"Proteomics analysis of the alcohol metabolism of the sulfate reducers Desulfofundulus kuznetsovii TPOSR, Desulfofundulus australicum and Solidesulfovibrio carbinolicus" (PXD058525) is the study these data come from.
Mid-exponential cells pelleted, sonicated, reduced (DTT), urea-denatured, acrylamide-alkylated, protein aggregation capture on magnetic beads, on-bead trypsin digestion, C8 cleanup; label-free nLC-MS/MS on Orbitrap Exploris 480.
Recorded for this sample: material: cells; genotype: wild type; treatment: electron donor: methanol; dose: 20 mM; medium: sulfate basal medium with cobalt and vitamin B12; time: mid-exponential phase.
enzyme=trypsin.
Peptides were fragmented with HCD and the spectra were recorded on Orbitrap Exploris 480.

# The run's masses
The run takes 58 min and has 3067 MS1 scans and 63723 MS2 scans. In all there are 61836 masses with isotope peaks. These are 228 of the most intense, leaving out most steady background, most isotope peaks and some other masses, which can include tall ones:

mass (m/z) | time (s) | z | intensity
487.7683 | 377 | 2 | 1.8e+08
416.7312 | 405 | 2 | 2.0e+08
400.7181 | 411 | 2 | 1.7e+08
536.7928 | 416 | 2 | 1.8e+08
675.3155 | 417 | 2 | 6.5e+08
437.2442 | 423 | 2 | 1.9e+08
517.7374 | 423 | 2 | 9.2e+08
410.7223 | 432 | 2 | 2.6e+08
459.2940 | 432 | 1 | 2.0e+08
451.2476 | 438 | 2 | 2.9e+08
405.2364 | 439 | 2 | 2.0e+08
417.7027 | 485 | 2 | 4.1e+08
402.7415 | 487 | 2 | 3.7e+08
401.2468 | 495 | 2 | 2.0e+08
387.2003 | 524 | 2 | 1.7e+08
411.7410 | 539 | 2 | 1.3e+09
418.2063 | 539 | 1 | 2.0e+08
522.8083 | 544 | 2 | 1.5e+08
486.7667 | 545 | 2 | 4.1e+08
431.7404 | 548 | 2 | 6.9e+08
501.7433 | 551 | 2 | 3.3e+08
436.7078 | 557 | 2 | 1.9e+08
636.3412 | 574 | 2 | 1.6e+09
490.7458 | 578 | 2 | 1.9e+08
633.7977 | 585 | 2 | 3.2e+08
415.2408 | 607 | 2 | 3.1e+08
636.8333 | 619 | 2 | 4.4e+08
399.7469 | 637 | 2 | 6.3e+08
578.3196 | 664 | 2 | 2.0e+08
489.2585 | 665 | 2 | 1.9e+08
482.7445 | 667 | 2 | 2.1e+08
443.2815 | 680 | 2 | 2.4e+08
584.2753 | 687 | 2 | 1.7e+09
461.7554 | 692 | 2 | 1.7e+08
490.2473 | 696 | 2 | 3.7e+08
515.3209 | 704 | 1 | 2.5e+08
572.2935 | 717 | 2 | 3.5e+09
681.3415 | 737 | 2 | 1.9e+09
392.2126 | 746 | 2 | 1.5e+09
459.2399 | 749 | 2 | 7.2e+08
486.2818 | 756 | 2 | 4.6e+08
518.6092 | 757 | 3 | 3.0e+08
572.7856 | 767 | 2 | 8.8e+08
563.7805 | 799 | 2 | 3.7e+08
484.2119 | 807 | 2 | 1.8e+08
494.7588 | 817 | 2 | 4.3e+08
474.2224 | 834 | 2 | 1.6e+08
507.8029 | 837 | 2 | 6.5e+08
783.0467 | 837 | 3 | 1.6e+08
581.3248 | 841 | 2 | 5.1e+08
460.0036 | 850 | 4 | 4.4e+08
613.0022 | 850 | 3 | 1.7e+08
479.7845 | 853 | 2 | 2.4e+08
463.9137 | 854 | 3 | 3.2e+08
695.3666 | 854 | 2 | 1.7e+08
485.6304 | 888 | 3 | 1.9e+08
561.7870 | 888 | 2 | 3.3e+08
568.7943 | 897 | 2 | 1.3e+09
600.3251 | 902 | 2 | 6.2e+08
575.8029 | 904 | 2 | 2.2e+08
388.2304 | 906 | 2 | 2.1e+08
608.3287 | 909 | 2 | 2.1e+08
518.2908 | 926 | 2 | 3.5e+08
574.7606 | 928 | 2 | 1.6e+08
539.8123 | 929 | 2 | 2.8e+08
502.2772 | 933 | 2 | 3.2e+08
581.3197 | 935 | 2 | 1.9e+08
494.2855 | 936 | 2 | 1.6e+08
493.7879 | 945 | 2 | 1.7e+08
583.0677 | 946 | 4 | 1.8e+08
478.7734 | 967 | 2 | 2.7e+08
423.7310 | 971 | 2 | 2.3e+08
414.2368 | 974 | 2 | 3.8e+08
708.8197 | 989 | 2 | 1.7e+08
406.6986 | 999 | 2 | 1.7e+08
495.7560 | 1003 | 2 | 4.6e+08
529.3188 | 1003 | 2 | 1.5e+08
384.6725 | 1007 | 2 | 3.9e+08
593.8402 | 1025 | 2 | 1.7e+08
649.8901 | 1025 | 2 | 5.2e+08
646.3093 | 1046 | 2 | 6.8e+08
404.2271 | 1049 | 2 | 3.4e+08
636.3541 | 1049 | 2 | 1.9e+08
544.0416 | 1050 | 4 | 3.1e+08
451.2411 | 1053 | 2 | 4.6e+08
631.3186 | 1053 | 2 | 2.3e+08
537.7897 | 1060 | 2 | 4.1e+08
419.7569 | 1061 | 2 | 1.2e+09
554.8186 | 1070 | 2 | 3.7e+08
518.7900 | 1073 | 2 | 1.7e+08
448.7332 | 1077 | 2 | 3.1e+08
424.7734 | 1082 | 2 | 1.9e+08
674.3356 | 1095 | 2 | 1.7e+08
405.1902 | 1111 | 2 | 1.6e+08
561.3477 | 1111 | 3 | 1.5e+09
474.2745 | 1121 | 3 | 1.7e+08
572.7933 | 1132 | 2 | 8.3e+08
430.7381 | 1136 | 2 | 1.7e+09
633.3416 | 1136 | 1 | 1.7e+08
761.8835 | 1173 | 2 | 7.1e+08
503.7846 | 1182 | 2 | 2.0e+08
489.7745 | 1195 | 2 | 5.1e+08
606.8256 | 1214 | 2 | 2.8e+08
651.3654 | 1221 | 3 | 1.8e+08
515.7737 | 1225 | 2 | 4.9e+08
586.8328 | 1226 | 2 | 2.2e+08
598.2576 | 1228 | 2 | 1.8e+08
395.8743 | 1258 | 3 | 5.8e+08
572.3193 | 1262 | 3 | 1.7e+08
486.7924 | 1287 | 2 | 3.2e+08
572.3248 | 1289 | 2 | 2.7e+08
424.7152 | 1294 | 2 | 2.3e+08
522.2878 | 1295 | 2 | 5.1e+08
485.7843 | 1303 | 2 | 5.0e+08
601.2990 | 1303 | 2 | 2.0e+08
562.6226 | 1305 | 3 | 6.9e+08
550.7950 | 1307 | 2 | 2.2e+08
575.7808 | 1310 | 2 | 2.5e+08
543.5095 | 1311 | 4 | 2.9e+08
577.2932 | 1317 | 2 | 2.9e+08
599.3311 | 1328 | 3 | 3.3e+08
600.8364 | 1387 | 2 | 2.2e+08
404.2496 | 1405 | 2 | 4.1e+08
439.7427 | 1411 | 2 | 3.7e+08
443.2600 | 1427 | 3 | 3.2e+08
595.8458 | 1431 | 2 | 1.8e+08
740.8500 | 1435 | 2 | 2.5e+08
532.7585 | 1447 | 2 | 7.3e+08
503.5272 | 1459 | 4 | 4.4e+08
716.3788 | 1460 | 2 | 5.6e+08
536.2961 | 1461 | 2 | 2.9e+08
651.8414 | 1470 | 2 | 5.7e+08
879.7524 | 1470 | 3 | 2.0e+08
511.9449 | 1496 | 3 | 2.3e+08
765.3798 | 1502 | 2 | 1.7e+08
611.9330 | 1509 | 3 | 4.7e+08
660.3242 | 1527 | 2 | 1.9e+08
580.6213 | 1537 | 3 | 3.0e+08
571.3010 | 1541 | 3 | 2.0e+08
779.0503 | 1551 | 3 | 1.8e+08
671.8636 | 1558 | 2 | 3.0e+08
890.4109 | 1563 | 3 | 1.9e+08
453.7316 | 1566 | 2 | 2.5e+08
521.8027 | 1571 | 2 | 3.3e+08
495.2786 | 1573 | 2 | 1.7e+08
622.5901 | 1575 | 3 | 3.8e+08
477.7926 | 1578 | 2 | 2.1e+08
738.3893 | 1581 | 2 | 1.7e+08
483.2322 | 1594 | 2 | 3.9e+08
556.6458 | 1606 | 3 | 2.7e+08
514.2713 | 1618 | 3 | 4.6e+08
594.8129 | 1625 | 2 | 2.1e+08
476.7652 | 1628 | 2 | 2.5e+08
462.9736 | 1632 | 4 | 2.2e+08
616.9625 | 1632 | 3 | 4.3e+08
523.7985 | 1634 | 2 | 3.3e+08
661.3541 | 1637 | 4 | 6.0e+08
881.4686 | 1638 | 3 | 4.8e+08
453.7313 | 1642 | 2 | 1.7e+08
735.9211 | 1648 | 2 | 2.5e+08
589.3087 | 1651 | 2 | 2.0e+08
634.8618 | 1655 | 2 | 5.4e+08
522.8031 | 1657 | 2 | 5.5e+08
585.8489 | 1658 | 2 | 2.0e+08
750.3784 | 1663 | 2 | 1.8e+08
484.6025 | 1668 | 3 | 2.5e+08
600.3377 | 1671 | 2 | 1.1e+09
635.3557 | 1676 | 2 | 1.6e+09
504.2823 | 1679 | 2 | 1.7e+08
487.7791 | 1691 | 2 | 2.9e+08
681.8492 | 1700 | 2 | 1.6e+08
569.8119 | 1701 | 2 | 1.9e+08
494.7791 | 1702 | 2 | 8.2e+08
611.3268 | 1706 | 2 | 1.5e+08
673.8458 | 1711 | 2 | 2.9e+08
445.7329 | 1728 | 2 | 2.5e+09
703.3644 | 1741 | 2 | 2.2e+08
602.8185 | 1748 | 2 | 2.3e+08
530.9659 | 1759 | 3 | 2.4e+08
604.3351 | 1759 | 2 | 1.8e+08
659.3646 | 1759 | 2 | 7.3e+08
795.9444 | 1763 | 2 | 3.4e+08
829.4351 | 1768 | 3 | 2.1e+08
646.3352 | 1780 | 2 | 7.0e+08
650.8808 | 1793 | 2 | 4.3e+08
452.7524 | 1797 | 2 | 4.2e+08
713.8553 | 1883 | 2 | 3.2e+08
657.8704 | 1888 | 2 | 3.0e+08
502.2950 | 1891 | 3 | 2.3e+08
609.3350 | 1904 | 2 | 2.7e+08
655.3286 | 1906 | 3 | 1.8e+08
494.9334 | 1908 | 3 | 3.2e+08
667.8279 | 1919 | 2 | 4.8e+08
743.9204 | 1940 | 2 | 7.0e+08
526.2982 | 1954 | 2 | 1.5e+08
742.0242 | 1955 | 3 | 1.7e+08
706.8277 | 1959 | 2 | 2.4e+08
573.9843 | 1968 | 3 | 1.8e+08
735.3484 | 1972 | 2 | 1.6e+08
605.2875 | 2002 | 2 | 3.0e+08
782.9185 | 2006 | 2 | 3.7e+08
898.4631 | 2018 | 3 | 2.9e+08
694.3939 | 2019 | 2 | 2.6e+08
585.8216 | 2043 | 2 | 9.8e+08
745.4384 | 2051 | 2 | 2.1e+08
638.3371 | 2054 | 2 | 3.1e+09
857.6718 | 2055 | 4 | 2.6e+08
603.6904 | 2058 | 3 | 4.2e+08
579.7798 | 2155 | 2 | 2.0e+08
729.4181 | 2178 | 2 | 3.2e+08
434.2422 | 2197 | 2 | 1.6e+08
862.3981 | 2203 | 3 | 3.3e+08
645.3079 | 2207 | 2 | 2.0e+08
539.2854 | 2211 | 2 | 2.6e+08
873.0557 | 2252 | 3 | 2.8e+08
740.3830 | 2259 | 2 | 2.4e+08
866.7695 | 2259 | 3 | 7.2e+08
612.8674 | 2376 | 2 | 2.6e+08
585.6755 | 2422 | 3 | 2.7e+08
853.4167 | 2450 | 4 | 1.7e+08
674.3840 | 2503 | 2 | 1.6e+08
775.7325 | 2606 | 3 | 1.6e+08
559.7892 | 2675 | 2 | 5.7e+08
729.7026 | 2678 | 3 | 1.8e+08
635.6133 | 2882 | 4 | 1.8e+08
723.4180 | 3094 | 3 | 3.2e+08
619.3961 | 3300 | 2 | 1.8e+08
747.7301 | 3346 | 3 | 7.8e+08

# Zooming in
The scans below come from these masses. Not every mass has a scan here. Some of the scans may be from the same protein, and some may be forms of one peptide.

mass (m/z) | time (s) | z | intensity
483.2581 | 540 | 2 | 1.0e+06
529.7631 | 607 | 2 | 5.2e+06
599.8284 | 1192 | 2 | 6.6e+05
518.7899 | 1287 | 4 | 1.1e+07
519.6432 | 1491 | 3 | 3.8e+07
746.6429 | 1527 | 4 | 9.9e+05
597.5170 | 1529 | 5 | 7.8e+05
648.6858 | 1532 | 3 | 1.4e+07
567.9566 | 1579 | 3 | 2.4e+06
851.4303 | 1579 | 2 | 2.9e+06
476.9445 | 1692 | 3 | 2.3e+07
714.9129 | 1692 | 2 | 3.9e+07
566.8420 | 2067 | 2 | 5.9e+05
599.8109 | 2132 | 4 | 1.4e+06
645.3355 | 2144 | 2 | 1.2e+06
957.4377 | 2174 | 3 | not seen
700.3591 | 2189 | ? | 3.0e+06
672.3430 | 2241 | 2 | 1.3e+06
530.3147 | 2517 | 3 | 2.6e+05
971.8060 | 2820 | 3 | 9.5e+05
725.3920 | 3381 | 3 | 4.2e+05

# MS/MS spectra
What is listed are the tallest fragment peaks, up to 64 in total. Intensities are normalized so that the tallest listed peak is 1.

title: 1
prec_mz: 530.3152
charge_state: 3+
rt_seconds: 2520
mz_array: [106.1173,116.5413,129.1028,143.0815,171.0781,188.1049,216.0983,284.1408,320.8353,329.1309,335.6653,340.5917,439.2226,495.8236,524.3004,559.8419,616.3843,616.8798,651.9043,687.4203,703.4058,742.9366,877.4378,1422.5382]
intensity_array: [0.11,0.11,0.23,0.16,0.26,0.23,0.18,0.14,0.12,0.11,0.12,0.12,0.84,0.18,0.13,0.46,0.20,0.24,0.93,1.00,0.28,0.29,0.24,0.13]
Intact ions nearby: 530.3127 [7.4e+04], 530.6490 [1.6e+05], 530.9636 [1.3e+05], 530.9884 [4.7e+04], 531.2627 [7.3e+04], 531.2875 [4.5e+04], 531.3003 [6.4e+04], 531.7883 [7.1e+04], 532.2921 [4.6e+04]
Likeliest peptide: NTAALELLGLVYRR
Confidence: 90%
From: Uncharacterized protein (C3Y92_02970, A0A4P6HH09, Solidesulfovibrio carbinolicus)
Assigned peaks:
  143.0815 int(AA)
  188.1049 a2
  216.0983 b2
  559.8419 y9(2+)
  616.3843 y10(2+)
  651.9043 y11(2+)
  687.4203 y12(2+)

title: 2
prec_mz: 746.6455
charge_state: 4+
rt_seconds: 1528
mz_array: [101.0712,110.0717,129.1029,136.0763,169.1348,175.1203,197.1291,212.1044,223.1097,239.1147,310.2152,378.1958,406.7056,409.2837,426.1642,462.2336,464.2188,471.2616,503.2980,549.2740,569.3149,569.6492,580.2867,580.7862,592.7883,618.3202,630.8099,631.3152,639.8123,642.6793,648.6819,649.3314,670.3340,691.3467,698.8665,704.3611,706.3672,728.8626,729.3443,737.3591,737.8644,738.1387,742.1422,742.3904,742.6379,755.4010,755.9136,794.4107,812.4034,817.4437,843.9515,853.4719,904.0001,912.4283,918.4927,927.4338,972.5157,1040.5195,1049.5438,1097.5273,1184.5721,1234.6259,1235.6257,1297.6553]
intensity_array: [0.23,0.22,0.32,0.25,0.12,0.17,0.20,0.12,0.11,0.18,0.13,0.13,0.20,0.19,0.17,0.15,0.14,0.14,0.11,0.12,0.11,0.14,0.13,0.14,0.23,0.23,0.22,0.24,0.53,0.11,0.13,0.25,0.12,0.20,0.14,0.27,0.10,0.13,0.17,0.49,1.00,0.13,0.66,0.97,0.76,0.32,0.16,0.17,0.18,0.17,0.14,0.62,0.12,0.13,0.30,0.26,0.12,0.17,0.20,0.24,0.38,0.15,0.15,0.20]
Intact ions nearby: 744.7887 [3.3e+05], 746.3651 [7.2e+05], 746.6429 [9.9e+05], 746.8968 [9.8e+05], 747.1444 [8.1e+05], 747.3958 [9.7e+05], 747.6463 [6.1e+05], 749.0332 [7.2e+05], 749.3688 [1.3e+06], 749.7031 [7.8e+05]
Likeliest peptide: YSQKEEFKHTPVIVISGLDGHDQSIR
Confidence: 99%
From: Response regulator (C3Y92_14665, A0A4P6I3E0, Solidesulfovibrio carbinolicus)
Assigned peaks:
  101.0712 immonium Q
  110.0717 immonium H
  136.0763 immonium Y
  169.1348 int(PV-28)
  175.1203 y1
  197.1291 int(PV)
  223.1097 a2
  239.1147 int(HT)
  310.2152 int(PVI)
  378.1958 y6(2+)
  406.7056 y7(2+)
  409.2837 int(PVIV)
  464.2188 y8(2+)
  503.2980 y4
  549.2740 y10(2+)
  569.3149 y16(3+)
  569.6492 y16(3+) M+1
  580.2867 b9-18(2+)
  580.7862 b9-18(2+) M+1
  592.7883 y11(2+)
  618.3202 y5
  630.8099 b10-18(2+)
  631.3152 b10-18(2+) M+1
  639.8123 b10(2+)
  648.6819 b17(3+)
  649.3314 y12(2+)
  698.8665 y13(2+)
  728.8626 b12-18(2+)
  737.8644 b12(2+)
  742.1422 p-18(4+)
  742.3904 p-17(4+)
  742.6379 p-17(4+) M+1
  755.4010 y14(2+)
  794.4107 b13(2+)
  812.4034 y7
  843.9515 b14(2+)
  853.4719 y16(2+)
  904.0001 y17(2+)
  927.4338 y8
  972.5157 b17(2+)
  1040.5195 b8
  1097.5273 y10
  1184.5721 y11
  1297.6553 y12
Probable co-eluting peptide: QEGQMTIEITGER (2+), giving y4 462.2336, y6 704.3611, y7 817.4437, y8 918.4927

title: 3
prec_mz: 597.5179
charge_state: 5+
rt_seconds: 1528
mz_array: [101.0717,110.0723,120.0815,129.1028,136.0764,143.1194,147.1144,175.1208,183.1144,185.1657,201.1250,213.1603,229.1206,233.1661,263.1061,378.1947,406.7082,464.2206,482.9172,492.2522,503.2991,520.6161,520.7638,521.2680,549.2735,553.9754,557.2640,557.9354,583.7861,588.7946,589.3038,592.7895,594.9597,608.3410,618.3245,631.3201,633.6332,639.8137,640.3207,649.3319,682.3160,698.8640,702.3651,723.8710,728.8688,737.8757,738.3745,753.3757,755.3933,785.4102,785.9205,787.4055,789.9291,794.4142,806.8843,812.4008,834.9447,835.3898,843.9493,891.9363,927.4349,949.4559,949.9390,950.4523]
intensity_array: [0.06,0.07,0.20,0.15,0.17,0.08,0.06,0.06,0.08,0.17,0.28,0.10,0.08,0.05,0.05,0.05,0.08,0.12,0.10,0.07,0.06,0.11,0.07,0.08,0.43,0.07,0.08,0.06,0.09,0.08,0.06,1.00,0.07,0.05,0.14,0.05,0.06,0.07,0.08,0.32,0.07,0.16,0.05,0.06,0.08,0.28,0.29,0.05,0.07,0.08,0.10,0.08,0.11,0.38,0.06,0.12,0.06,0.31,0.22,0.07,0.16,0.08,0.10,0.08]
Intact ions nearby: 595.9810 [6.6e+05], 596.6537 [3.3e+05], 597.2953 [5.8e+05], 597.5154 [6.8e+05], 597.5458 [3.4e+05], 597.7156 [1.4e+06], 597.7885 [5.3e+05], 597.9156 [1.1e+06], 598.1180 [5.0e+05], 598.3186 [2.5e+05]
Same neutral mass as scan 2, in a different charge state and at about the same time. The peaks in common include scan 2's y7, y7(2+), y8, y8(2+), y10(2+), y11(2+), y12(2+) and y13(2+).
Likeliest peptide: YSQKEEFKHTPVIVISGLDGHDQSIR
Confidence: 99%
From: Response regulator (C3Y92_14665, A0A4P6I3E0, Solidesulfovibrio carbinolicus)
Assigned peaks:
  101.0717 immonium Q
  110.0723 immonium H
  120.0815 immonium F
  136.0764 immonium Y
  175.1208 y1
  183.1144 int(IS-18)
  185.1657 int(VI-28)
  201.1250 int(IS)
  213.1603 int(VI)
  229.1206 int(LD)
  378.1947 y6(2+)
  406.7082 y7(2+)
  464.2206 y8(2+)
  492.2522 b12(3+)
  503.2991 y4
  520.7638 b8(2+)
  521.2680 b8(2+) M+1
  549.2735 y10(2+)
  583.7861 y11-18(2+)
  592.7895 y11(2+)
  618.3245 y5
  639.8137 b10(2+)
  640.3207 y12-18(2+)
  649.3319 y12(2+)
  698.8640 y13(2+)
  728.8688 b12-18(2+)
  737.8757 b12(2+)
  738.3745 b12(2+) M+1
  755.3933 y6
  785.4102 b13-18(2+)
  794.4142 b13(2+)
  812.4008 y7
  834.9447 b14-18(2+)
  843.9493 b14(2+)
  927.4349 y8

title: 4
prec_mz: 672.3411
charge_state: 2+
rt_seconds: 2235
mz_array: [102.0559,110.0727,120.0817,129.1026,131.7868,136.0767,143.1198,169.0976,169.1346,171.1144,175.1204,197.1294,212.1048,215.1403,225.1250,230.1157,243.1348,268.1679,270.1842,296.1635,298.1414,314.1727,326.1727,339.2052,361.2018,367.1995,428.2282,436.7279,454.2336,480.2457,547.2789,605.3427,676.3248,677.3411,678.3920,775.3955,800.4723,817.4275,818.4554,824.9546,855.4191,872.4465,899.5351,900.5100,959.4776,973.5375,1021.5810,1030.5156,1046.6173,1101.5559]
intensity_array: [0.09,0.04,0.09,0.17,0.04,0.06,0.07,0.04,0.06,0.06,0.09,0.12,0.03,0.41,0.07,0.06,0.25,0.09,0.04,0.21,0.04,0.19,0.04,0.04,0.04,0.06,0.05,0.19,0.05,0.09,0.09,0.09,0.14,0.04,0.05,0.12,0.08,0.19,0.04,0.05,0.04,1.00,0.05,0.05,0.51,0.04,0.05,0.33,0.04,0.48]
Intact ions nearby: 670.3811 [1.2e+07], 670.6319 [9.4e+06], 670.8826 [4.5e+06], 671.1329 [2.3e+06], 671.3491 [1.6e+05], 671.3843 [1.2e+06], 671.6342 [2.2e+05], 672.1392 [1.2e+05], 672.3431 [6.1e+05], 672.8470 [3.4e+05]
Likeliest peptide: ELAASPVEWWR
Confidence: 99%
From: Phosphodiesterase (C3Y92_18150, A0A4P6HP55, Solidesulfovibrio carbinolicus)
Assigned peaks:
  102.0559 a1
  169.1346 int(PV-28)
  175.1204 y1
  197.1294 int(PV)
  212.1048 int(AAS-18)
  215.1403 a2
  225.1250 b2-18
  230.1157 int(AAS)
  243.1348 b2
  296.1635 b3-18
  314.1727 b3
  326.1727 int(PVE)
  361.2018 y2
  367.1995 b4-18
  436.7279 y6(2+)
  454.2336 b5-18
  480.2457 y7(2+)
  547.2789 y3
  676.3248 y4
  775.3955 y5
  855.4191 y6-17
  872.4465 y6
  959.4776 y7
  1030.5156 y8
  1101.5559 y9

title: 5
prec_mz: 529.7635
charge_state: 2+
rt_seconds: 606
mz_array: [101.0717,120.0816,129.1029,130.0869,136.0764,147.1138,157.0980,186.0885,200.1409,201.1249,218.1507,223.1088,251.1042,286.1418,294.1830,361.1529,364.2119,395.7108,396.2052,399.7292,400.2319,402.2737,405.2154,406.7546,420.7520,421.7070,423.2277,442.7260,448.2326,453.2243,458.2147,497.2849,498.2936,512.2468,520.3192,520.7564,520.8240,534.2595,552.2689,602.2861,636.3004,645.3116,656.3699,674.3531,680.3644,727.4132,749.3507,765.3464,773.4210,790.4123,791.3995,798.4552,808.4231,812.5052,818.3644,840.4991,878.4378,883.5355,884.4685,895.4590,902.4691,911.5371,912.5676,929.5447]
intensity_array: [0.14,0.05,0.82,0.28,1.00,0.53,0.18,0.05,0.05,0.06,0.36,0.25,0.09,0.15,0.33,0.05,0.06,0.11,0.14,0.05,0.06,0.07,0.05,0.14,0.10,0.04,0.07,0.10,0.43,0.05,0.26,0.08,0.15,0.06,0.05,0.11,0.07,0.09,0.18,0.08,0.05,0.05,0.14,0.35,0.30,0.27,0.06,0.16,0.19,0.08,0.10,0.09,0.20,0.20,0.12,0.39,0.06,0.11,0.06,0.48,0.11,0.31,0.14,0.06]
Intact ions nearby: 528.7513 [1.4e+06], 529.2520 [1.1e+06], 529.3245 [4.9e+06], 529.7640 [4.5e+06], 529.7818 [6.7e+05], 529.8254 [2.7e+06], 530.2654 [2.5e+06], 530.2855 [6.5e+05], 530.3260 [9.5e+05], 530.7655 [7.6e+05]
Likeliest peptide: YSQKEEFK
Confidence: 99%
From: Response regulator (C3Y92_14665, A0A4P6I3E0, Solidesulfovibrio carbinolicus)
Assigned peaks:
  101.0717 immonium Q
  120.0816 immonium F
  129.1029 y1-18
  130.0869 y1-17
  136.0764 immonium Y
  147.1138 y1
  223.1088 a2
  251.1042 b2
  294.1830 y2
  361.1529 b3-18
  395.7108 y6-18(2+)
  396.2052 y6-17(2+)
  405.2154 y3-18
  423.2277 y3
  448.2326 y7(2+)
  520.7564 p-18(2+)
  534.2595 y4-18
  552.2689 y4
  636.3004 b5
  680.3644 y5
  765.3464 b6
  790.4123 y6-18
  791.3995 y6-17
  808.4231 y6
  878.4378 y7-17
  895.4590 y7

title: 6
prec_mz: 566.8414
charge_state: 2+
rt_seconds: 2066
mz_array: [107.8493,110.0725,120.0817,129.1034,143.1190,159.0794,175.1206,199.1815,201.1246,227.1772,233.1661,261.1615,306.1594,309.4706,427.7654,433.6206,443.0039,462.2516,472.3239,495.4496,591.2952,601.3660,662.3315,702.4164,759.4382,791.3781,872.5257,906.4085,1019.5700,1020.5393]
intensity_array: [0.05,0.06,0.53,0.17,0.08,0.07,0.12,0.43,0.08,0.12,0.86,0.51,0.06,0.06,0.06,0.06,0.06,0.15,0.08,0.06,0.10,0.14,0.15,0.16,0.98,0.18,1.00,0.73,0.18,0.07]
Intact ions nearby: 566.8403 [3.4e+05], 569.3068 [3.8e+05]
Likeliest peptide: LFLGTEALIR
Confidence: 99%
From: Uncharacterized protein (C3Y92_02970, A0A4P6HH09, Solidesulfovibrio carbinolicus)
Assigned peaks:
  120.0817 immonium F
  175.1206 y1
  199.1815 int(LI-28)
  227.1772 int(LI)
  233.1661 a2
  261.1615 b2
  427.7654 y8-18(2+)
  472.3239 y4
  601.3660 y5
  702.4164 y6
  759.4382 y7
  872.5257 y8
  1019.5700 y9

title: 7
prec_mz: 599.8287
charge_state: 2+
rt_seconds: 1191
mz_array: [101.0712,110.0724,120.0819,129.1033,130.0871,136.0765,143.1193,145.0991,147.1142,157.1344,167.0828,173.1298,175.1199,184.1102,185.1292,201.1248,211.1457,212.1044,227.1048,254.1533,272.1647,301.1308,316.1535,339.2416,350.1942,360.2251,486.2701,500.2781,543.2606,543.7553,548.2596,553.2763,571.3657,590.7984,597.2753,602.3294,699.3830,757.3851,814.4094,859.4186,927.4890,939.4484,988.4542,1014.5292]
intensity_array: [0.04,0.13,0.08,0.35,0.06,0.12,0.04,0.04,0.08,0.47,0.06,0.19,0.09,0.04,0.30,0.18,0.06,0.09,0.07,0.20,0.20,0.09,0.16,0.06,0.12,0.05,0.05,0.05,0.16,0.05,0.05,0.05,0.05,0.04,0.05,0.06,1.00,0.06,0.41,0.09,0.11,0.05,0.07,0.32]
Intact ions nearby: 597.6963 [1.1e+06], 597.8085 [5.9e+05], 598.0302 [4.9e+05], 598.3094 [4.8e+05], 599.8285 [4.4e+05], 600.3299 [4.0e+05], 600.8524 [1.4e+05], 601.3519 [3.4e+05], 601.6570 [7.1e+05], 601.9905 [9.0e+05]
Likeliest peptide: ALSIDPGNAAAAK
Confidence: 99%
From: Uncharacterized protein (C3Y92_02970, A0A4P6HH09, Solidesulfovibrio carbinolicus)
Assigned peaks:
  129.1033 y1-18
  130.0871 y1-17
  147.1142 y1
  157.1344 a2
  185.1292 b2
  201.1248 y2-17
  254.1533 b3-18
  272.1647 b3
  316.1535 int(SID)
  350.1942 y8(2+)
  360.2251 y4
  500.2781 b5
  602.3294 y7
  699.3830 y8
  814.4094 y9
  927.4890 y10
  1014.5292 y11

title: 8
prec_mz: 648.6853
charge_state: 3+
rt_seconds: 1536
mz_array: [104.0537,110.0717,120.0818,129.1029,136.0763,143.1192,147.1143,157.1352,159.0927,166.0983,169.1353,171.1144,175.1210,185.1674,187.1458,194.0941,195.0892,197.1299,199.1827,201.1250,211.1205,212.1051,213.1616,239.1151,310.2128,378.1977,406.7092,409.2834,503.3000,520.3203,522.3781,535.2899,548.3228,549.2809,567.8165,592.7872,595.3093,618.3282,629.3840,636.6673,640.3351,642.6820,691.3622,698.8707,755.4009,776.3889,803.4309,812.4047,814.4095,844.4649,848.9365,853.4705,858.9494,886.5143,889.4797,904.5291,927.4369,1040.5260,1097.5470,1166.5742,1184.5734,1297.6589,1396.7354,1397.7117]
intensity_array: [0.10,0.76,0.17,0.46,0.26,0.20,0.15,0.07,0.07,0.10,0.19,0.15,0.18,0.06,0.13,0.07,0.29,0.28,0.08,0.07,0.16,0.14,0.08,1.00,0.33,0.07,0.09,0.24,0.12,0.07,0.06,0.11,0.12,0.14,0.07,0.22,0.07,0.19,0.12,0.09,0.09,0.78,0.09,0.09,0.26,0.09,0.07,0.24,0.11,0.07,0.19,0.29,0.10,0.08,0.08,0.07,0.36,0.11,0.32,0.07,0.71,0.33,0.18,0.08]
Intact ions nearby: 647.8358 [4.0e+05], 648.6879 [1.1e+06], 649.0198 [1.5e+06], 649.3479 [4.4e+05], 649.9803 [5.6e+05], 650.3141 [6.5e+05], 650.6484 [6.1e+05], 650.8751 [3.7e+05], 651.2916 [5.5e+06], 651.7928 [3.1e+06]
Against scan 2, this peptide measures about 1039.52 Da lighter. Shared peaks include that scan's y10, y10(2+), y11, y11(2+), y12, y13(2+), y14(2+) and y16(2+).
Likeliest peptide: HTPVIVISGLDGHDQSIR
Confidence: 99%
From: Response regulator (C3Y92_14665, A0A4P6I3E0, Solidesulfovibrio carbinolicus)
Assigned peaks:
  110.0717 immonium H
  143.1192 int(GL-28)
  169.1353 int(PV-28)
  171.1144 int(GL)
  175.1210 y1
  185.1674 int(VI-28)
  195.0892 int(GH)
  197.1299 int(PV)
  201.1250 int(IS)
  211.1205 a2
  213.1616 int(VI)
  239.1151 b2
  378.1977 y6(2+)
  406.7092 y7(2+)
  409.2834 int(PVIV)
  503.3000 y4
  548.3228 b5
  549.2809 y10(2+)
  592.7872 y11(2+)
  618.3282 y5
  629.3840 b6-18
  640.3351 y12-18(2+)
  642.6820 p-18(3+)
  698.8707 y13(2+)
  755.4009 y14(2+)
  812.4047 y7
  844.4649 y16-18(2+)
  853.4705 y16(2+)
  886.5143 b9-18
  904.5291 b9
  927.4369 y8
  1040.5260 y9
  1097.5470 y10
  1166.5742 y11-18
  1184.5734 y11
  1297.6589 y12
  1396.7354 y13

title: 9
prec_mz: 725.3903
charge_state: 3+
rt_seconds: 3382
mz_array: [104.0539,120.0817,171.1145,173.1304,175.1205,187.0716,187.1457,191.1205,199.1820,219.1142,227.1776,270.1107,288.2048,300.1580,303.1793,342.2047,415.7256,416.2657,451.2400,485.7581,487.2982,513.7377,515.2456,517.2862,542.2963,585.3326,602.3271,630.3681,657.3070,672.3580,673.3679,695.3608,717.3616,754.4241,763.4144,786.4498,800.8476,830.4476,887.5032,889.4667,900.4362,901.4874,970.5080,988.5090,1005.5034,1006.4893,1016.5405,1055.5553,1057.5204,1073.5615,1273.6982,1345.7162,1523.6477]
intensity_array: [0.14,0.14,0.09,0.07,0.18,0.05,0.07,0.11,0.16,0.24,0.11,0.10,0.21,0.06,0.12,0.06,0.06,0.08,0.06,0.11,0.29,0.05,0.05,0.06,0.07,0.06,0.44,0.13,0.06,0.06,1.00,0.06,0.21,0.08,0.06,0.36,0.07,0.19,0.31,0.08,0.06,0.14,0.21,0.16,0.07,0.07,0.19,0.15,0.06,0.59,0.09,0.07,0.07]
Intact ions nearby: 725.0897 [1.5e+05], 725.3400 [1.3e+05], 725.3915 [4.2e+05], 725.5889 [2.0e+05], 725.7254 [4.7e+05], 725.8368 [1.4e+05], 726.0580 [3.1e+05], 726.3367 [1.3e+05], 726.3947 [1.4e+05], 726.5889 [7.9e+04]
Likeliest peptide: FALGGAEALASIGETLADALQR
Confidence: 99%
From: N-formylglutamate amidohydrolase (C3Y92_10890, A0A4P6HNS4, Solidesulfovibrio carbinolicus)
Assigned peaks:
  120.0817 immonium F
  171.1145 int(LG)
  175.1205 y1
  187.0716 int(GE)
  191.1205 a2
  219.1142 b2
  300.1580 int(IGE)
  303.1793 y2
  416.2657 y3
  487.2982 y4
  517.2862 b6
  602.3271 y5
  673.3679 y6
  717.3616 b8
  786.4498 y7
  830.4476 b9
  887.5032 y8
  901.4874 b10
  970.5080 b11-18
  988.5090 b11
  1016.5405 y9
  1055.5553 y10-18
  1073.5615 y10
  1273.6982 y12

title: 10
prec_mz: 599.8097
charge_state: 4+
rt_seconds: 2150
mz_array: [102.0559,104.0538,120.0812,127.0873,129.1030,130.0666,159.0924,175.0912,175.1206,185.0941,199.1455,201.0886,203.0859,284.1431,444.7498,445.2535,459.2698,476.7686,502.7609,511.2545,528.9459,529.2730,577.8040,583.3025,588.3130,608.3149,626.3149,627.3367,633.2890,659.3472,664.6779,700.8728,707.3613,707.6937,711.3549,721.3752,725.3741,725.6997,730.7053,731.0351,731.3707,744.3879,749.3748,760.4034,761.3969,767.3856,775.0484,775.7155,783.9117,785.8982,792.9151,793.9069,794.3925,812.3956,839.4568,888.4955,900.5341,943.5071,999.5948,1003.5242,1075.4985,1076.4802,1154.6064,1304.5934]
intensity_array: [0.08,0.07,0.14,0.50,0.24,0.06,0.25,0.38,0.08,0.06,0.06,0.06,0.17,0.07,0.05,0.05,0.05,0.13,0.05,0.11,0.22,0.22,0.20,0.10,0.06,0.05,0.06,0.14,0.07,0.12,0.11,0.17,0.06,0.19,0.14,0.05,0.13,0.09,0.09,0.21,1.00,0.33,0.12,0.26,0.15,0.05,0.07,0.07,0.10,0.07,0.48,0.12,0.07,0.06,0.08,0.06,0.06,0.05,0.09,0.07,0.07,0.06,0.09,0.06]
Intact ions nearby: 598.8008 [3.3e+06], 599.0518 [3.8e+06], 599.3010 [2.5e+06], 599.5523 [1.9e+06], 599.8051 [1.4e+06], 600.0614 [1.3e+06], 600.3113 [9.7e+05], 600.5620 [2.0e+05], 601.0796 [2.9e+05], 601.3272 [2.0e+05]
Likeliest peptide: unidentified
Some peaks fit a peptide that may have been co-isolated: AMAETLRGDMAELDKTAENIGR (4+), giving y1 175.1206, b2 203.0859, y4 459.2698, y5 588.3130, y6 659.3472, y8 888.4955, b10 1076.4802

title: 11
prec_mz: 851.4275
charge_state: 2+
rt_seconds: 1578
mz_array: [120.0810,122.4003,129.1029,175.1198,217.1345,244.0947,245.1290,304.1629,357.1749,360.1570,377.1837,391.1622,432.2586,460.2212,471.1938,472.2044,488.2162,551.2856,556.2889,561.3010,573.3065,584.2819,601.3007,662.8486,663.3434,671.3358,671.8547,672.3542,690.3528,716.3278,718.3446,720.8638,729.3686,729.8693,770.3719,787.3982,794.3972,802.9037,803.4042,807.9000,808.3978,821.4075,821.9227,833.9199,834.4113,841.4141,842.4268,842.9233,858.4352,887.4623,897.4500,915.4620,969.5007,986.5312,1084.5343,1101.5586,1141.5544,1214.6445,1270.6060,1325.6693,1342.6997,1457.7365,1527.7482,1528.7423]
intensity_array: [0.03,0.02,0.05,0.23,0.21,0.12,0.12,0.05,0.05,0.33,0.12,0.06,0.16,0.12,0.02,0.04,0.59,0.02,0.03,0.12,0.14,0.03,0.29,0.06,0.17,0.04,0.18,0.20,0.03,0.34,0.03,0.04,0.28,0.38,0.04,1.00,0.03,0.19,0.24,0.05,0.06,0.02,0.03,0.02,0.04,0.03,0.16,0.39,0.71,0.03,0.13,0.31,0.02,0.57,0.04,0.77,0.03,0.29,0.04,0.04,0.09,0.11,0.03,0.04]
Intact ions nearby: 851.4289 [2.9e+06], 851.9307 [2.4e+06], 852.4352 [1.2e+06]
Likeliest peptide: AGPDFIDPGHHALAAGR
Confidence: 90%
From: Cobyrinate a,c-diamide synthase (cbiA, A0A4P6HSU7, Solidesulfovibrio carbinolicus)
Assigned peaks:
  120.0810 immonium F
  175.1198 y1
  360.1570 int(PDF)
  460.2212 a5
  488.2162 b5
  551.2856 y11(2+)
  573.3065 a6
  601.3007 b6
  672.3542 y13-18(2+)
  716.3278 b7
  729.8693 y14-18(2+)
  787.3982 y15(2+)
  842.4268 p-18(2+)
  842.9233 p-17(2+)
  969.5007 y10-17
  986.5312 y10
  1084.5343 y11-17
  1101.5586 y11
  1214.6445 y12
  1527.7482 b16
  1528.7423 b16 M+1

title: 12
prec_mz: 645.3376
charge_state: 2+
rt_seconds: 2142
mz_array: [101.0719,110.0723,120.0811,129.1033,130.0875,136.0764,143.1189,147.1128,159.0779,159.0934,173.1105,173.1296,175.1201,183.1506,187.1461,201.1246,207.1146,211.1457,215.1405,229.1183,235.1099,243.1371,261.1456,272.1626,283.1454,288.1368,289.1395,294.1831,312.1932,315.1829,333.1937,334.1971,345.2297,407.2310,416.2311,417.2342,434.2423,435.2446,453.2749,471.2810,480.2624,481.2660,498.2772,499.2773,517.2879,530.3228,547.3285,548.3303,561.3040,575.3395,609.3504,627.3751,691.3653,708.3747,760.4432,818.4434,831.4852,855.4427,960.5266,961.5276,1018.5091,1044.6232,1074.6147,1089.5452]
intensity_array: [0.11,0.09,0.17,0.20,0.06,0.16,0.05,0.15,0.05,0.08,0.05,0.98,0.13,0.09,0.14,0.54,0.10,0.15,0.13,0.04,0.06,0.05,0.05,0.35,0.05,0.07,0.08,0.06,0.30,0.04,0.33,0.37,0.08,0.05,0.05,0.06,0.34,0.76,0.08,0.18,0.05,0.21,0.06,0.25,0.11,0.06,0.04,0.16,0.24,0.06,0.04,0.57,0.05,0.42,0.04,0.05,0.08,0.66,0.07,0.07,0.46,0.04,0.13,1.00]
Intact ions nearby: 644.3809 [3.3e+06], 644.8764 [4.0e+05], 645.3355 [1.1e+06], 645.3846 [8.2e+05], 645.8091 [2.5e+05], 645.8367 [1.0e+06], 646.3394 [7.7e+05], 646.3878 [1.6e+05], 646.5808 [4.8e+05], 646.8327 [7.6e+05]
Likeliest peptide: TVAYFFSEVAR
Confidence: 99%
From: Phosphodiesterase (C3Y92_18150, A0A4P6HP55, Solidesulfovibrio carbinolicus)
Assigned peaks:
  120.0811 immonium F
  136.0764 immonium Y
  173.1296 a2
  175.1201 y1
  201.1246 b2
  207.1146 int(AY-28)
  229.1183 int(EV)
  235.1099 int(AY)
  272.1626 b3
  345.2297 y3
  561.3040 y5
  708.3747 y6
  855.4427 y7
  1018.5091 y8
  1089.5452 y9

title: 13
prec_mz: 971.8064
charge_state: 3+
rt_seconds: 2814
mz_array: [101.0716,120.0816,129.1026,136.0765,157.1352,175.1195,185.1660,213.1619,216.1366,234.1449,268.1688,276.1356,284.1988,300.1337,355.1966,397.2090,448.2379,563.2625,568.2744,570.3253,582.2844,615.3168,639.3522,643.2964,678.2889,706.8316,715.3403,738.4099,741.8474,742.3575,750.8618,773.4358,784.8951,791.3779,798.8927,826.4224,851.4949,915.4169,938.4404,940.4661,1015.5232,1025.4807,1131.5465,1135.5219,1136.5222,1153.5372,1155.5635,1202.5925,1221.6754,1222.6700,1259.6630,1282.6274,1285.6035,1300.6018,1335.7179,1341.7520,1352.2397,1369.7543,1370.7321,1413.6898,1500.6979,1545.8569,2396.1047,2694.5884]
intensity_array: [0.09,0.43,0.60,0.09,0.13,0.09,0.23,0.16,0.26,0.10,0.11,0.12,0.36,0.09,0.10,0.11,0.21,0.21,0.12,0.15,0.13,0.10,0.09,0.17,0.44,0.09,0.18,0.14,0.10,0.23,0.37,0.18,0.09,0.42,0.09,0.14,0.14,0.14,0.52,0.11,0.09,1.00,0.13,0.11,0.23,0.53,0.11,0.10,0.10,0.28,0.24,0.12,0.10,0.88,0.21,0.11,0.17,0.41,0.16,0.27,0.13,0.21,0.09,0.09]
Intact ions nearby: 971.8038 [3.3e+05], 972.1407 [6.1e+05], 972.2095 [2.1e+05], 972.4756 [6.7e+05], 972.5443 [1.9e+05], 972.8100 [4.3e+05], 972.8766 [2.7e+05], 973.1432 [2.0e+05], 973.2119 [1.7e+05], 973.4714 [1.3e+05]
Likeliest peptide: SKPGLSPYGQDANNALFQSFLDDMAAR
Confidence: 99%
From: Phosphodiesterase (C3Y92_18150, A0A4P6HP55, Solidesulfovibrio carbinolicus)
Assigned peaks:
  101.0716 immonium Q
  120.0816 immonium F
  136.0765 immonium Y
  175.1195 y1
  216.1366 b2
  268.1688 int(PGL)
  276.1356 int(FQ)
  300.1337 int(ANN)
  355.1966 int(PGLS)
  448.2379 y4
  563.2625 y5
  568.2744 y10-18(2+)
  570.3253 b6
  615.3168 int(PGLSPY)
  678.2889 y6
  706.8316 b14-17(2+)
  715.3403 b14(2+)
  741.8474 b15-18(2+)
  742.3575 b15-17(2+)
  750.8618 b15(2+)
  791.3779 y7
  798.8927 b16-17(2+)
  938.4404 y8
  1015.5232 b10
  1025.4807 y9
  1135.5219 y10-18
  1136.5222 y10-17
  1153.5372 y10
  1300.6018 y11
  1413.6898 y12
  1500.6979 b15

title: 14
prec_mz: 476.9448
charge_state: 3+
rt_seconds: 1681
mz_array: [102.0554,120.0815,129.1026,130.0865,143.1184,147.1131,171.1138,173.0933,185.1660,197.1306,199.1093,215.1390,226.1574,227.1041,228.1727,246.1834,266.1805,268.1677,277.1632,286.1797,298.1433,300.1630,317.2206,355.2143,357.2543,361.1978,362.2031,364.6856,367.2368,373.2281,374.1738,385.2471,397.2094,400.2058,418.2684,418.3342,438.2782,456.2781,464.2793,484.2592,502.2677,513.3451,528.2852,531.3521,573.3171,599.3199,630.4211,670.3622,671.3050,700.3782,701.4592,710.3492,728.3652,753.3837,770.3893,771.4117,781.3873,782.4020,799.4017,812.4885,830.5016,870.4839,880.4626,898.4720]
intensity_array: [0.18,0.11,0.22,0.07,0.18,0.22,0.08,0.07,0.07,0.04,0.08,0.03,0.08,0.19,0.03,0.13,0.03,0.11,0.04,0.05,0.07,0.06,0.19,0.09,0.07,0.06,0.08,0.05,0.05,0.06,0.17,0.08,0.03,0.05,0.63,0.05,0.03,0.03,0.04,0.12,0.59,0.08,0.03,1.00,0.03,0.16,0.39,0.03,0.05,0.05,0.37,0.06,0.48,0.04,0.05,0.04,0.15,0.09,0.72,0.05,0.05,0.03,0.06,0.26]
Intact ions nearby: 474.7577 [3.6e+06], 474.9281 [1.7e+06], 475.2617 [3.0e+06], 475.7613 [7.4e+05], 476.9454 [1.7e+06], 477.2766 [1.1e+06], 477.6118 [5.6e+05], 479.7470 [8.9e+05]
Likeliest peptide: KPFEPEAVLTAVK
Confidence: 99%
From: Response regulator (C3Y92_14665, A0A4P6I3E0, Solidesulfovibrio carbinolicus)
Assigned peaks:
  102.0554 immonium E
  120.0815 immonium F
  129.1026 y1-18
  130.0865 y1-17
  143.1184 int(AV-28)
  147.1131 y1
  171.1138 int(AV)
  173.0933 int(TA)
  197.1306 int(LT-18)
  199.1093 int(EP-28)
  215.1390 int(LT)
  226.1574 b2
  227.1041 int(EP)
  228.1727 y2-18
  246.1834 y2
  266.1805 y5(2+)
  268.1677 int(LTA-18)
  286.1797 int(LTA)
  298.1433 int(PEA)
  300.1630 b5(2+)
  317.2206 y3
  355.2143 b3-18
  364.6856 b6(2+)
  373.2281 b3
  374.1738 int(PFE)
  385.2471 int(AVLT)
  397.2094 int(PEAV)
  400.2058 b7(2+)
  418.2684 y4
  464.2793 y9(2+)
  484.2592 b4-18
  502.2677 b4
  513.3451 y5-18
  531.3521 y5
  599.3199 b5
  630.4211 y6
  671.3050 int(PFEPEA)
  701.4592 y7
  710.3492 b6-18
  728.3652 b6
  771.4117 a7
  781.3873 b7-18
  799.4017 b7
  812.4885 y8-18
  830.5016 y8
  880.4626 b8-18
  898.4720 b8

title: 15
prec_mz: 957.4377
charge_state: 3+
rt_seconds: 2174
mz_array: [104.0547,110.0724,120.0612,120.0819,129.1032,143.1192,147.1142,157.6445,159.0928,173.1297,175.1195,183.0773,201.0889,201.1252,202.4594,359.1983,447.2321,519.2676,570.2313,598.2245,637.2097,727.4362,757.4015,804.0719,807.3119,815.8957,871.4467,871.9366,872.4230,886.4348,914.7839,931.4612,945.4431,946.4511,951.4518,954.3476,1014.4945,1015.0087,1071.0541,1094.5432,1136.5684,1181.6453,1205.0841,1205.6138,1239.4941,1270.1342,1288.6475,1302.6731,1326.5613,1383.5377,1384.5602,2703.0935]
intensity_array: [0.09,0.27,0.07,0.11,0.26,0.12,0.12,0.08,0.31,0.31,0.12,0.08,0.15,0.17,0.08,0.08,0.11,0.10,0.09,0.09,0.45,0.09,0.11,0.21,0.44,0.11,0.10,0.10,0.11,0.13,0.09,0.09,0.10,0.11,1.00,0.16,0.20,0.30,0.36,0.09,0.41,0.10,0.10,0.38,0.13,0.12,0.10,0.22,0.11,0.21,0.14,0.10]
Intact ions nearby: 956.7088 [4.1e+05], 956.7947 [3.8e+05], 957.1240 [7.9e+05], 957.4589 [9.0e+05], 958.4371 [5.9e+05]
Likeliest peptide: unidentified

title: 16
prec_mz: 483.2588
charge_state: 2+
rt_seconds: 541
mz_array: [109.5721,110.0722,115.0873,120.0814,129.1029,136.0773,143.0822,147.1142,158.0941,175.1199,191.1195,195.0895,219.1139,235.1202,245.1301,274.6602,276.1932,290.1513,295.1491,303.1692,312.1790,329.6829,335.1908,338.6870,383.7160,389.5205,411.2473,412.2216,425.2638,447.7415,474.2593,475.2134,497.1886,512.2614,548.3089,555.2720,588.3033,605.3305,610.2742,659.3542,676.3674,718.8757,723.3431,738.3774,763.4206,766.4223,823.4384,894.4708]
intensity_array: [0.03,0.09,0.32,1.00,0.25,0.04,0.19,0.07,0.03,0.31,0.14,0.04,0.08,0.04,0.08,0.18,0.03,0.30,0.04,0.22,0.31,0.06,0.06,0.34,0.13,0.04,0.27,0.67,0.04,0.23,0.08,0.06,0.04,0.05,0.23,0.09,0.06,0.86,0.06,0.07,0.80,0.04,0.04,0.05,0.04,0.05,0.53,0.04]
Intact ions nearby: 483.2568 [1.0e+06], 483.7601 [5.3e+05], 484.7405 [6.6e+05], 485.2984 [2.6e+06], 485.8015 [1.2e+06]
Likeliest peptide: AAFAGHVHR
Confidence: 99%
From: Phosphodiesterase (C3Y92_18150, A0A4P6HP55, Solidesulfovibrio carbinolicus)
Assigned peaks:
  110.0722 immonium H
  115.0873 a2
  120.0814 immonium F
  143.0822 b2
  158.0941 y1-17
  175.1199 y1
  191.1195 int(AF-28)
  195.0895 int(GH)
  219.1139 int(AF)
  274.6602 y4(2+)
  290.1513 b3
  295.1491 y2-17
  303.1692 y5(2+)
  312.1790 y2
  338.6870 y6(2+)
  411.2473 y3
  412.2216 y7(2+)
  447.7415 y8(2+)
  474.2593 p-18(2+)
  548.3089 y4
  555.2720 b6
  588.3033 y5-17
  605.3305 y5
  676.3674 y6
  823.4384 y7
  894.4708 y8

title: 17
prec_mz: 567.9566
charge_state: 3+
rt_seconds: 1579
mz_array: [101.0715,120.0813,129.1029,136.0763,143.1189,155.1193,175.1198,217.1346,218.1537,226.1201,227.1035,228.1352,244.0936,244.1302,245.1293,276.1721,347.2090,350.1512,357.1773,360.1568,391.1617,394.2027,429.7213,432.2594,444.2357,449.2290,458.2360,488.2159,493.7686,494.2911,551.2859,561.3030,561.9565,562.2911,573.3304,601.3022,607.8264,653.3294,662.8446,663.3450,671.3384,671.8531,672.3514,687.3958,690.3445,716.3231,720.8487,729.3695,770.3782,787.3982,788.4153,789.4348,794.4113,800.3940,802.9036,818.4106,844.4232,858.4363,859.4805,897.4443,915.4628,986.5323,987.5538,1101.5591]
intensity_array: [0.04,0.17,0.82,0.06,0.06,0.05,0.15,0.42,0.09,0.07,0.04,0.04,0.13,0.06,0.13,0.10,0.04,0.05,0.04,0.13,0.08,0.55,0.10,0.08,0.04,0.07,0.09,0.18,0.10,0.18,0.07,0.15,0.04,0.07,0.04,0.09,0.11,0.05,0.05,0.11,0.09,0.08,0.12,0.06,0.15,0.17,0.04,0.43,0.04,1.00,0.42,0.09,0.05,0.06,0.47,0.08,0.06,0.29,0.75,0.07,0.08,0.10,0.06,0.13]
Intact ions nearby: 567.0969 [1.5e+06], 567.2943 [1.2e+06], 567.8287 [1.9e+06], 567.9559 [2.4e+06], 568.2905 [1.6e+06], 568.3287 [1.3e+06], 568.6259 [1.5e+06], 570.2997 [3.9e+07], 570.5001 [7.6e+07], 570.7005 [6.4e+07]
The same neutral mass as scan 11, at another charge and at about the same time. The peaks in common include scan 11's b5, b6, b7, y1, y10, y11, y11(2+) and y15(2+).
Likeliest peptide: AGPDFIDPGHHALAAGR
Confidence: 90%
From: Cobyrinate a,c-diamide synthase (cbiA, A0A4P6HSU7, Solidesulfovibrio carbinolicus)
Assigned peaks:
  101.0715 a2
  120.0813 immonium F
  175.1198 y1
  226.1201 b3
  360.1568 int(PDF)
  488.2159 b5
  493.7686 y10(2+)
  551.2859 y11(2+)
  561.9565 p-18(3+)
  562.2911 p-18(3+) M+1
  601.3022 b6
  607.8264 y12(2+)
  672.3514 y13-18(2+)
  716.3231 b7
  787.3982 y15(2+)
  986.5323 y10
  1101.5591 y11

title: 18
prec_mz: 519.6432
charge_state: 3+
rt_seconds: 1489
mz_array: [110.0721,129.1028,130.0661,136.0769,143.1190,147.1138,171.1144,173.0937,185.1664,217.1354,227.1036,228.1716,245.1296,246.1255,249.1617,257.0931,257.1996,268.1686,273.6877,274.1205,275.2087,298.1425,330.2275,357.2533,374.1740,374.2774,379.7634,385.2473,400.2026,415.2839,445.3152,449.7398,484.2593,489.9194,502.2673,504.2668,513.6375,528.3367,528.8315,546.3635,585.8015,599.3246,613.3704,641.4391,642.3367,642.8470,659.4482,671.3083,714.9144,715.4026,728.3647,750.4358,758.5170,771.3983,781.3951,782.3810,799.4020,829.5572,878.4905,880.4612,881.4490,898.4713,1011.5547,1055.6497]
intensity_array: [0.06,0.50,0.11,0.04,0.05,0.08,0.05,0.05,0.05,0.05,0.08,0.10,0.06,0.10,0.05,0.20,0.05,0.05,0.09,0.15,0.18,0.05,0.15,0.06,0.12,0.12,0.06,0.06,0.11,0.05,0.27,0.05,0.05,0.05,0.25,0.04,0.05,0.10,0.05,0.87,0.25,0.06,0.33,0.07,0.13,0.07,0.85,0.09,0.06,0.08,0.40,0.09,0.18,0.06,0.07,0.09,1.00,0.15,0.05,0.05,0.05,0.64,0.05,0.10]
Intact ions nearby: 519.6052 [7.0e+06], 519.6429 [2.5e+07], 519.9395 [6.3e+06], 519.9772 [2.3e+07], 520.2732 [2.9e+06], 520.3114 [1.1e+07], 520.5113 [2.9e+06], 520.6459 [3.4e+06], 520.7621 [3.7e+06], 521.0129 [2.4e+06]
Relative to scan 14, this peptide measures about 128.10 Da heavier. Recurring here: that scan's b4, b5, b6, b7, b7(2+), b8 and y1. Moved by the same mass, divided by the ion's charge: that scan's y2 to 374.2774 (y3 here), y3 to 445.3152 (y4 here), y4 to 546.3635 (y5 here), y5 to 659.4482 (y6 here), y5(2+) to 330.2275 (y6(2+) here).
Likeliest peptide: KPFEPEAVLTAVKK
Confidence: 99%
From: Response regulator (C3Y92_14665, A0A4P6I3E0, Solidesulfovibrio carbinolicus)
Assigned peaks:
  129.1028 y1-18
  143.1190 int(AV-28)
  147.1138 y1
  171.1144 int(AV)
  173.0937 int(TA)
  217.1354 int(PF-28)
  227.1036 int(EP)
  228.1716 int(VK)
  245.1296 int(PF)
  257.1996 y2-18
  273.6877 y5(2+)
  275.2087 y2
  298.1425 int(PEA)
  330.2275 y6(2+)
  357.2533 y3-17
  374.1740 int(PFE)
  374.2774 y3
  379.7634 y7(2+)
  385.2473 int(AVLT)
  400.2026 b7(2+)
  415.2839 y8(2+)
  445.3152 y4
  449.7398 b8(2+)
  484.2593 b4-18
  502.2673 b4
  513.6375 p-18(3+)
  546.3635 y5
  599.3246 b5
  641.4391 y6-18
  659.4482 y6
  671.3083 int(PFEPEA)
  714.9144 y13(2+)
  728.3647 b6
  758.5170 y7
  781.3951 b7-18
  782.3810 b7-17
  799.4020 b7
  829.5572 y8
  880.4612 b8-18
  881.4490 b8-17
  898.4713 b8
  1011.5547 b9
  1055.6497 y10

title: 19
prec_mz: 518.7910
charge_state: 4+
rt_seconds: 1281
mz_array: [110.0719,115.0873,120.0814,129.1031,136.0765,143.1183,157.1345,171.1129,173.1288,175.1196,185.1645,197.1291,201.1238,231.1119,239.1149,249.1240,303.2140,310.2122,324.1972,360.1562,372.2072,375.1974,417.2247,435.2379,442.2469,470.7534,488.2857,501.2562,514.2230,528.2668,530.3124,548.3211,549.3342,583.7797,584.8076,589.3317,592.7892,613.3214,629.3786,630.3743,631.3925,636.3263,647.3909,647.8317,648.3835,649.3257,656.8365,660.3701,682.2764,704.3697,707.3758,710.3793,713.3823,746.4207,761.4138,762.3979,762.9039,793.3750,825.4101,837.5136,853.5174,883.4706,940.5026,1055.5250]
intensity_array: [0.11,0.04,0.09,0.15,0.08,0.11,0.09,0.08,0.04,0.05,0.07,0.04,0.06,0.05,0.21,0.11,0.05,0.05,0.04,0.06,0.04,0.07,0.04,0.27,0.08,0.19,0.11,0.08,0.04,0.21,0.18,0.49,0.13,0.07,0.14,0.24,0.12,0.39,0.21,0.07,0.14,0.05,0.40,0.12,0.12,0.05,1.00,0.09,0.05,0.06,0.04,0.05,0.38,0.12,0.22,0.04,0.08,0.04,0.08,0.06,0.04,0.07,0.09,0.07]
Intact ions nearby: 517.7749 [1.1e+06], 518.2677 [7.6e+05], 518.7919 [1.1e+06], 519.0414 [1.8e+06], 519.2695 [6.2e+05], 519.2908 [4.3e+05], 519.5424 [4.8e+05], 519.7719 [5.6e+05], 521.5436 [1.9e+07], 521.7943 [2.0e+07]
Against scan 8, this peptide measures about 128.10 Da heavier. The peaks in common include that scan's b2 and b5. Moved by the same mass, divided by the ion's charge: that scan's y1 to 303.2140 (y2 here), y4 to 631.3925 (y5 here), y5 to 746.4207 (y6 here), y6(2+) to 442.2469 (y7(2+) here), y7 to 940.5026 (y8 here).
Likeliest peptide: HTPVIVISGLDGHDQSIRK
Confidence: 99%
From: Response regulator (C3Y92_14665, A0A4P6I3E0, Solidesulfovibrio carbinolicus)
Assigned peaks:
  110.0719 immonium H
  129.1031 y1-18
  143.1183 int(GL-28)
  171.1129 int(GL)
  173.1288 int(IS-28)
  197.1291 int(PV)
  201.1238 int(IS)
  239.1149 b2
  303.2140 y2
  310.2122 int(PVI)
  324.1972 b6(2+)
  417.2247 b4-18
  435.2379 b4
  442.2469 y7(2+)
  470.7534 y8(2+)
  528.2668 y9(2+)
  530.3124 b5-18
  548.3211 b5
  584.8076 y10(2+)
  613.3214 y11(2+)
  629.3786 b6-18
  631.3925 y5
  647.3909 b6
  647.8317 y12-18(2+)
  656.8365 y12(2+)
  704.3697 y13-18(2+)
  713.3823 y13(2+)
  746.4207 y6
  762.9039 y14(2+)
  883.4706 y7
  940.5026 y8
  1055.5250 y9

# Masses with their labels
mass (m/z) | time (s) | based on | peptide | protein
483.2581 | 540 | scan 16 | AAFAGHVHR | Phosphodiesterase (A0A4P6HP55)
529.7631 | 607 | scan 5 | YSQKEEFK | Response regulator (A0A4P6I3E0)
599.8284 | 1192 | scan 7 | ALSIDPGNAAAAK | Uncharacterized protein (A0A4P6HH09)
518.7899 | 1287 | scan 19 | HTPVIVISGLDGHDQSIRK | Response regulator (A0A4P6I3E0)
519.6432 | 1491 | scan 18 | KPFEPEAVLTAVKK | Response regulator (A0A4P6I3E0)
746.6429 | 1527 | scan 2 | YSQKEEFKHTPVIVISGLDGHDQSIR | Response regulator (A0A4P6I3E0)
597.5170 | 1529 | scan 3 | YSQKEEFKHTPVIVISGLDGHDQSIR | Response regulator (A0A4P6I3E0)
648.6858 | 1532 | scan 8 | HTPVIVISGLDGHDQSIR | Response regulator (A0A4P6I3E0)
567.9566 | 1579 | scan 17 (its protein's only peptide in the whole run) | AGPDFIDPGHHALAAGR | cbiA (rests on one peptide)
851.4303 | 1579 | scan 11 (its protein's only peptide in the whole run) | AGPDFIDPGHHALAAGR | cbiA (rests on one peptide)
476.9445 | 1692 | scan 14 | KPFEPEAVLTAVK | Response regulator (A0A4P6I3E0)
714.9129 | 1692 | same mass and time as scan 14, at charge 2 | KPFEPEAVLTAVK | Response regulator (A0A4P6I3E0)
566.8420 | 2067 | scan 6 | LFLGTEALIR | Uncharacterized protein (A0A4P6HH09)
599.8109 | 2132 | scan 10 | no label | -
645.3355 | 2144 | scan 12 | TVAYFFSEVAR | Phosphodiesterase (A0A4P6HP55)
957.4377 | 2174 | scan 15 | no label | -
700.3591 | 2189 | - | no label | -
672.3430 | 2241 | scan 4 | ELAASPVEWWR | Phosphodiesterase (A0A4P6HP55)
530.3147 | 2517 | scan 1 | NTAALELLGLVYRR | Uncharacterized protein (A0A4P6HH09)
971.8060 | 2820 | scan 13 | SKPGLSPYGQDANNALFQSFLDDMAAR | Phosphodiesterase (A0A4P6HP55)
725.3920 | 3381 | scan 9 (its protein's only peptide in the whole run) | FALGGAEALASIGETLADALQR | N-formylglutamate amidohydrolase (A0A4P6HNS4) (rests on one peptide)

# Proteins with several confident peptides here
- Scans 1, 6 and 7: 3 peptides of Uncharacterized protein (C3Y92_02970, A0A4P6HH09, Solidesulfovibrio carbinolicus). These scans cover residues 29-38, 194-207 and 262-274 of its 367 residues.
- Scans 2, 3, 5, 8, 14, 18 and 19: 6 peptides of Response regulator (C3Y92_14665, A0A4P6I3E0, Solidesulfovibrio carbinolicus). These scans cover residues 68-94 and 101-114 of its 118 residues.
- Scans 4, 12, 13 and 16: 4 peptides of Phosphodiesterase (C3Y92_18150, A0A4P6HP55, Solidesulfovibrio carbinolicus). These scans cover residues 81-91, 97-123, 164-174 and 338-346 of its 512 residues.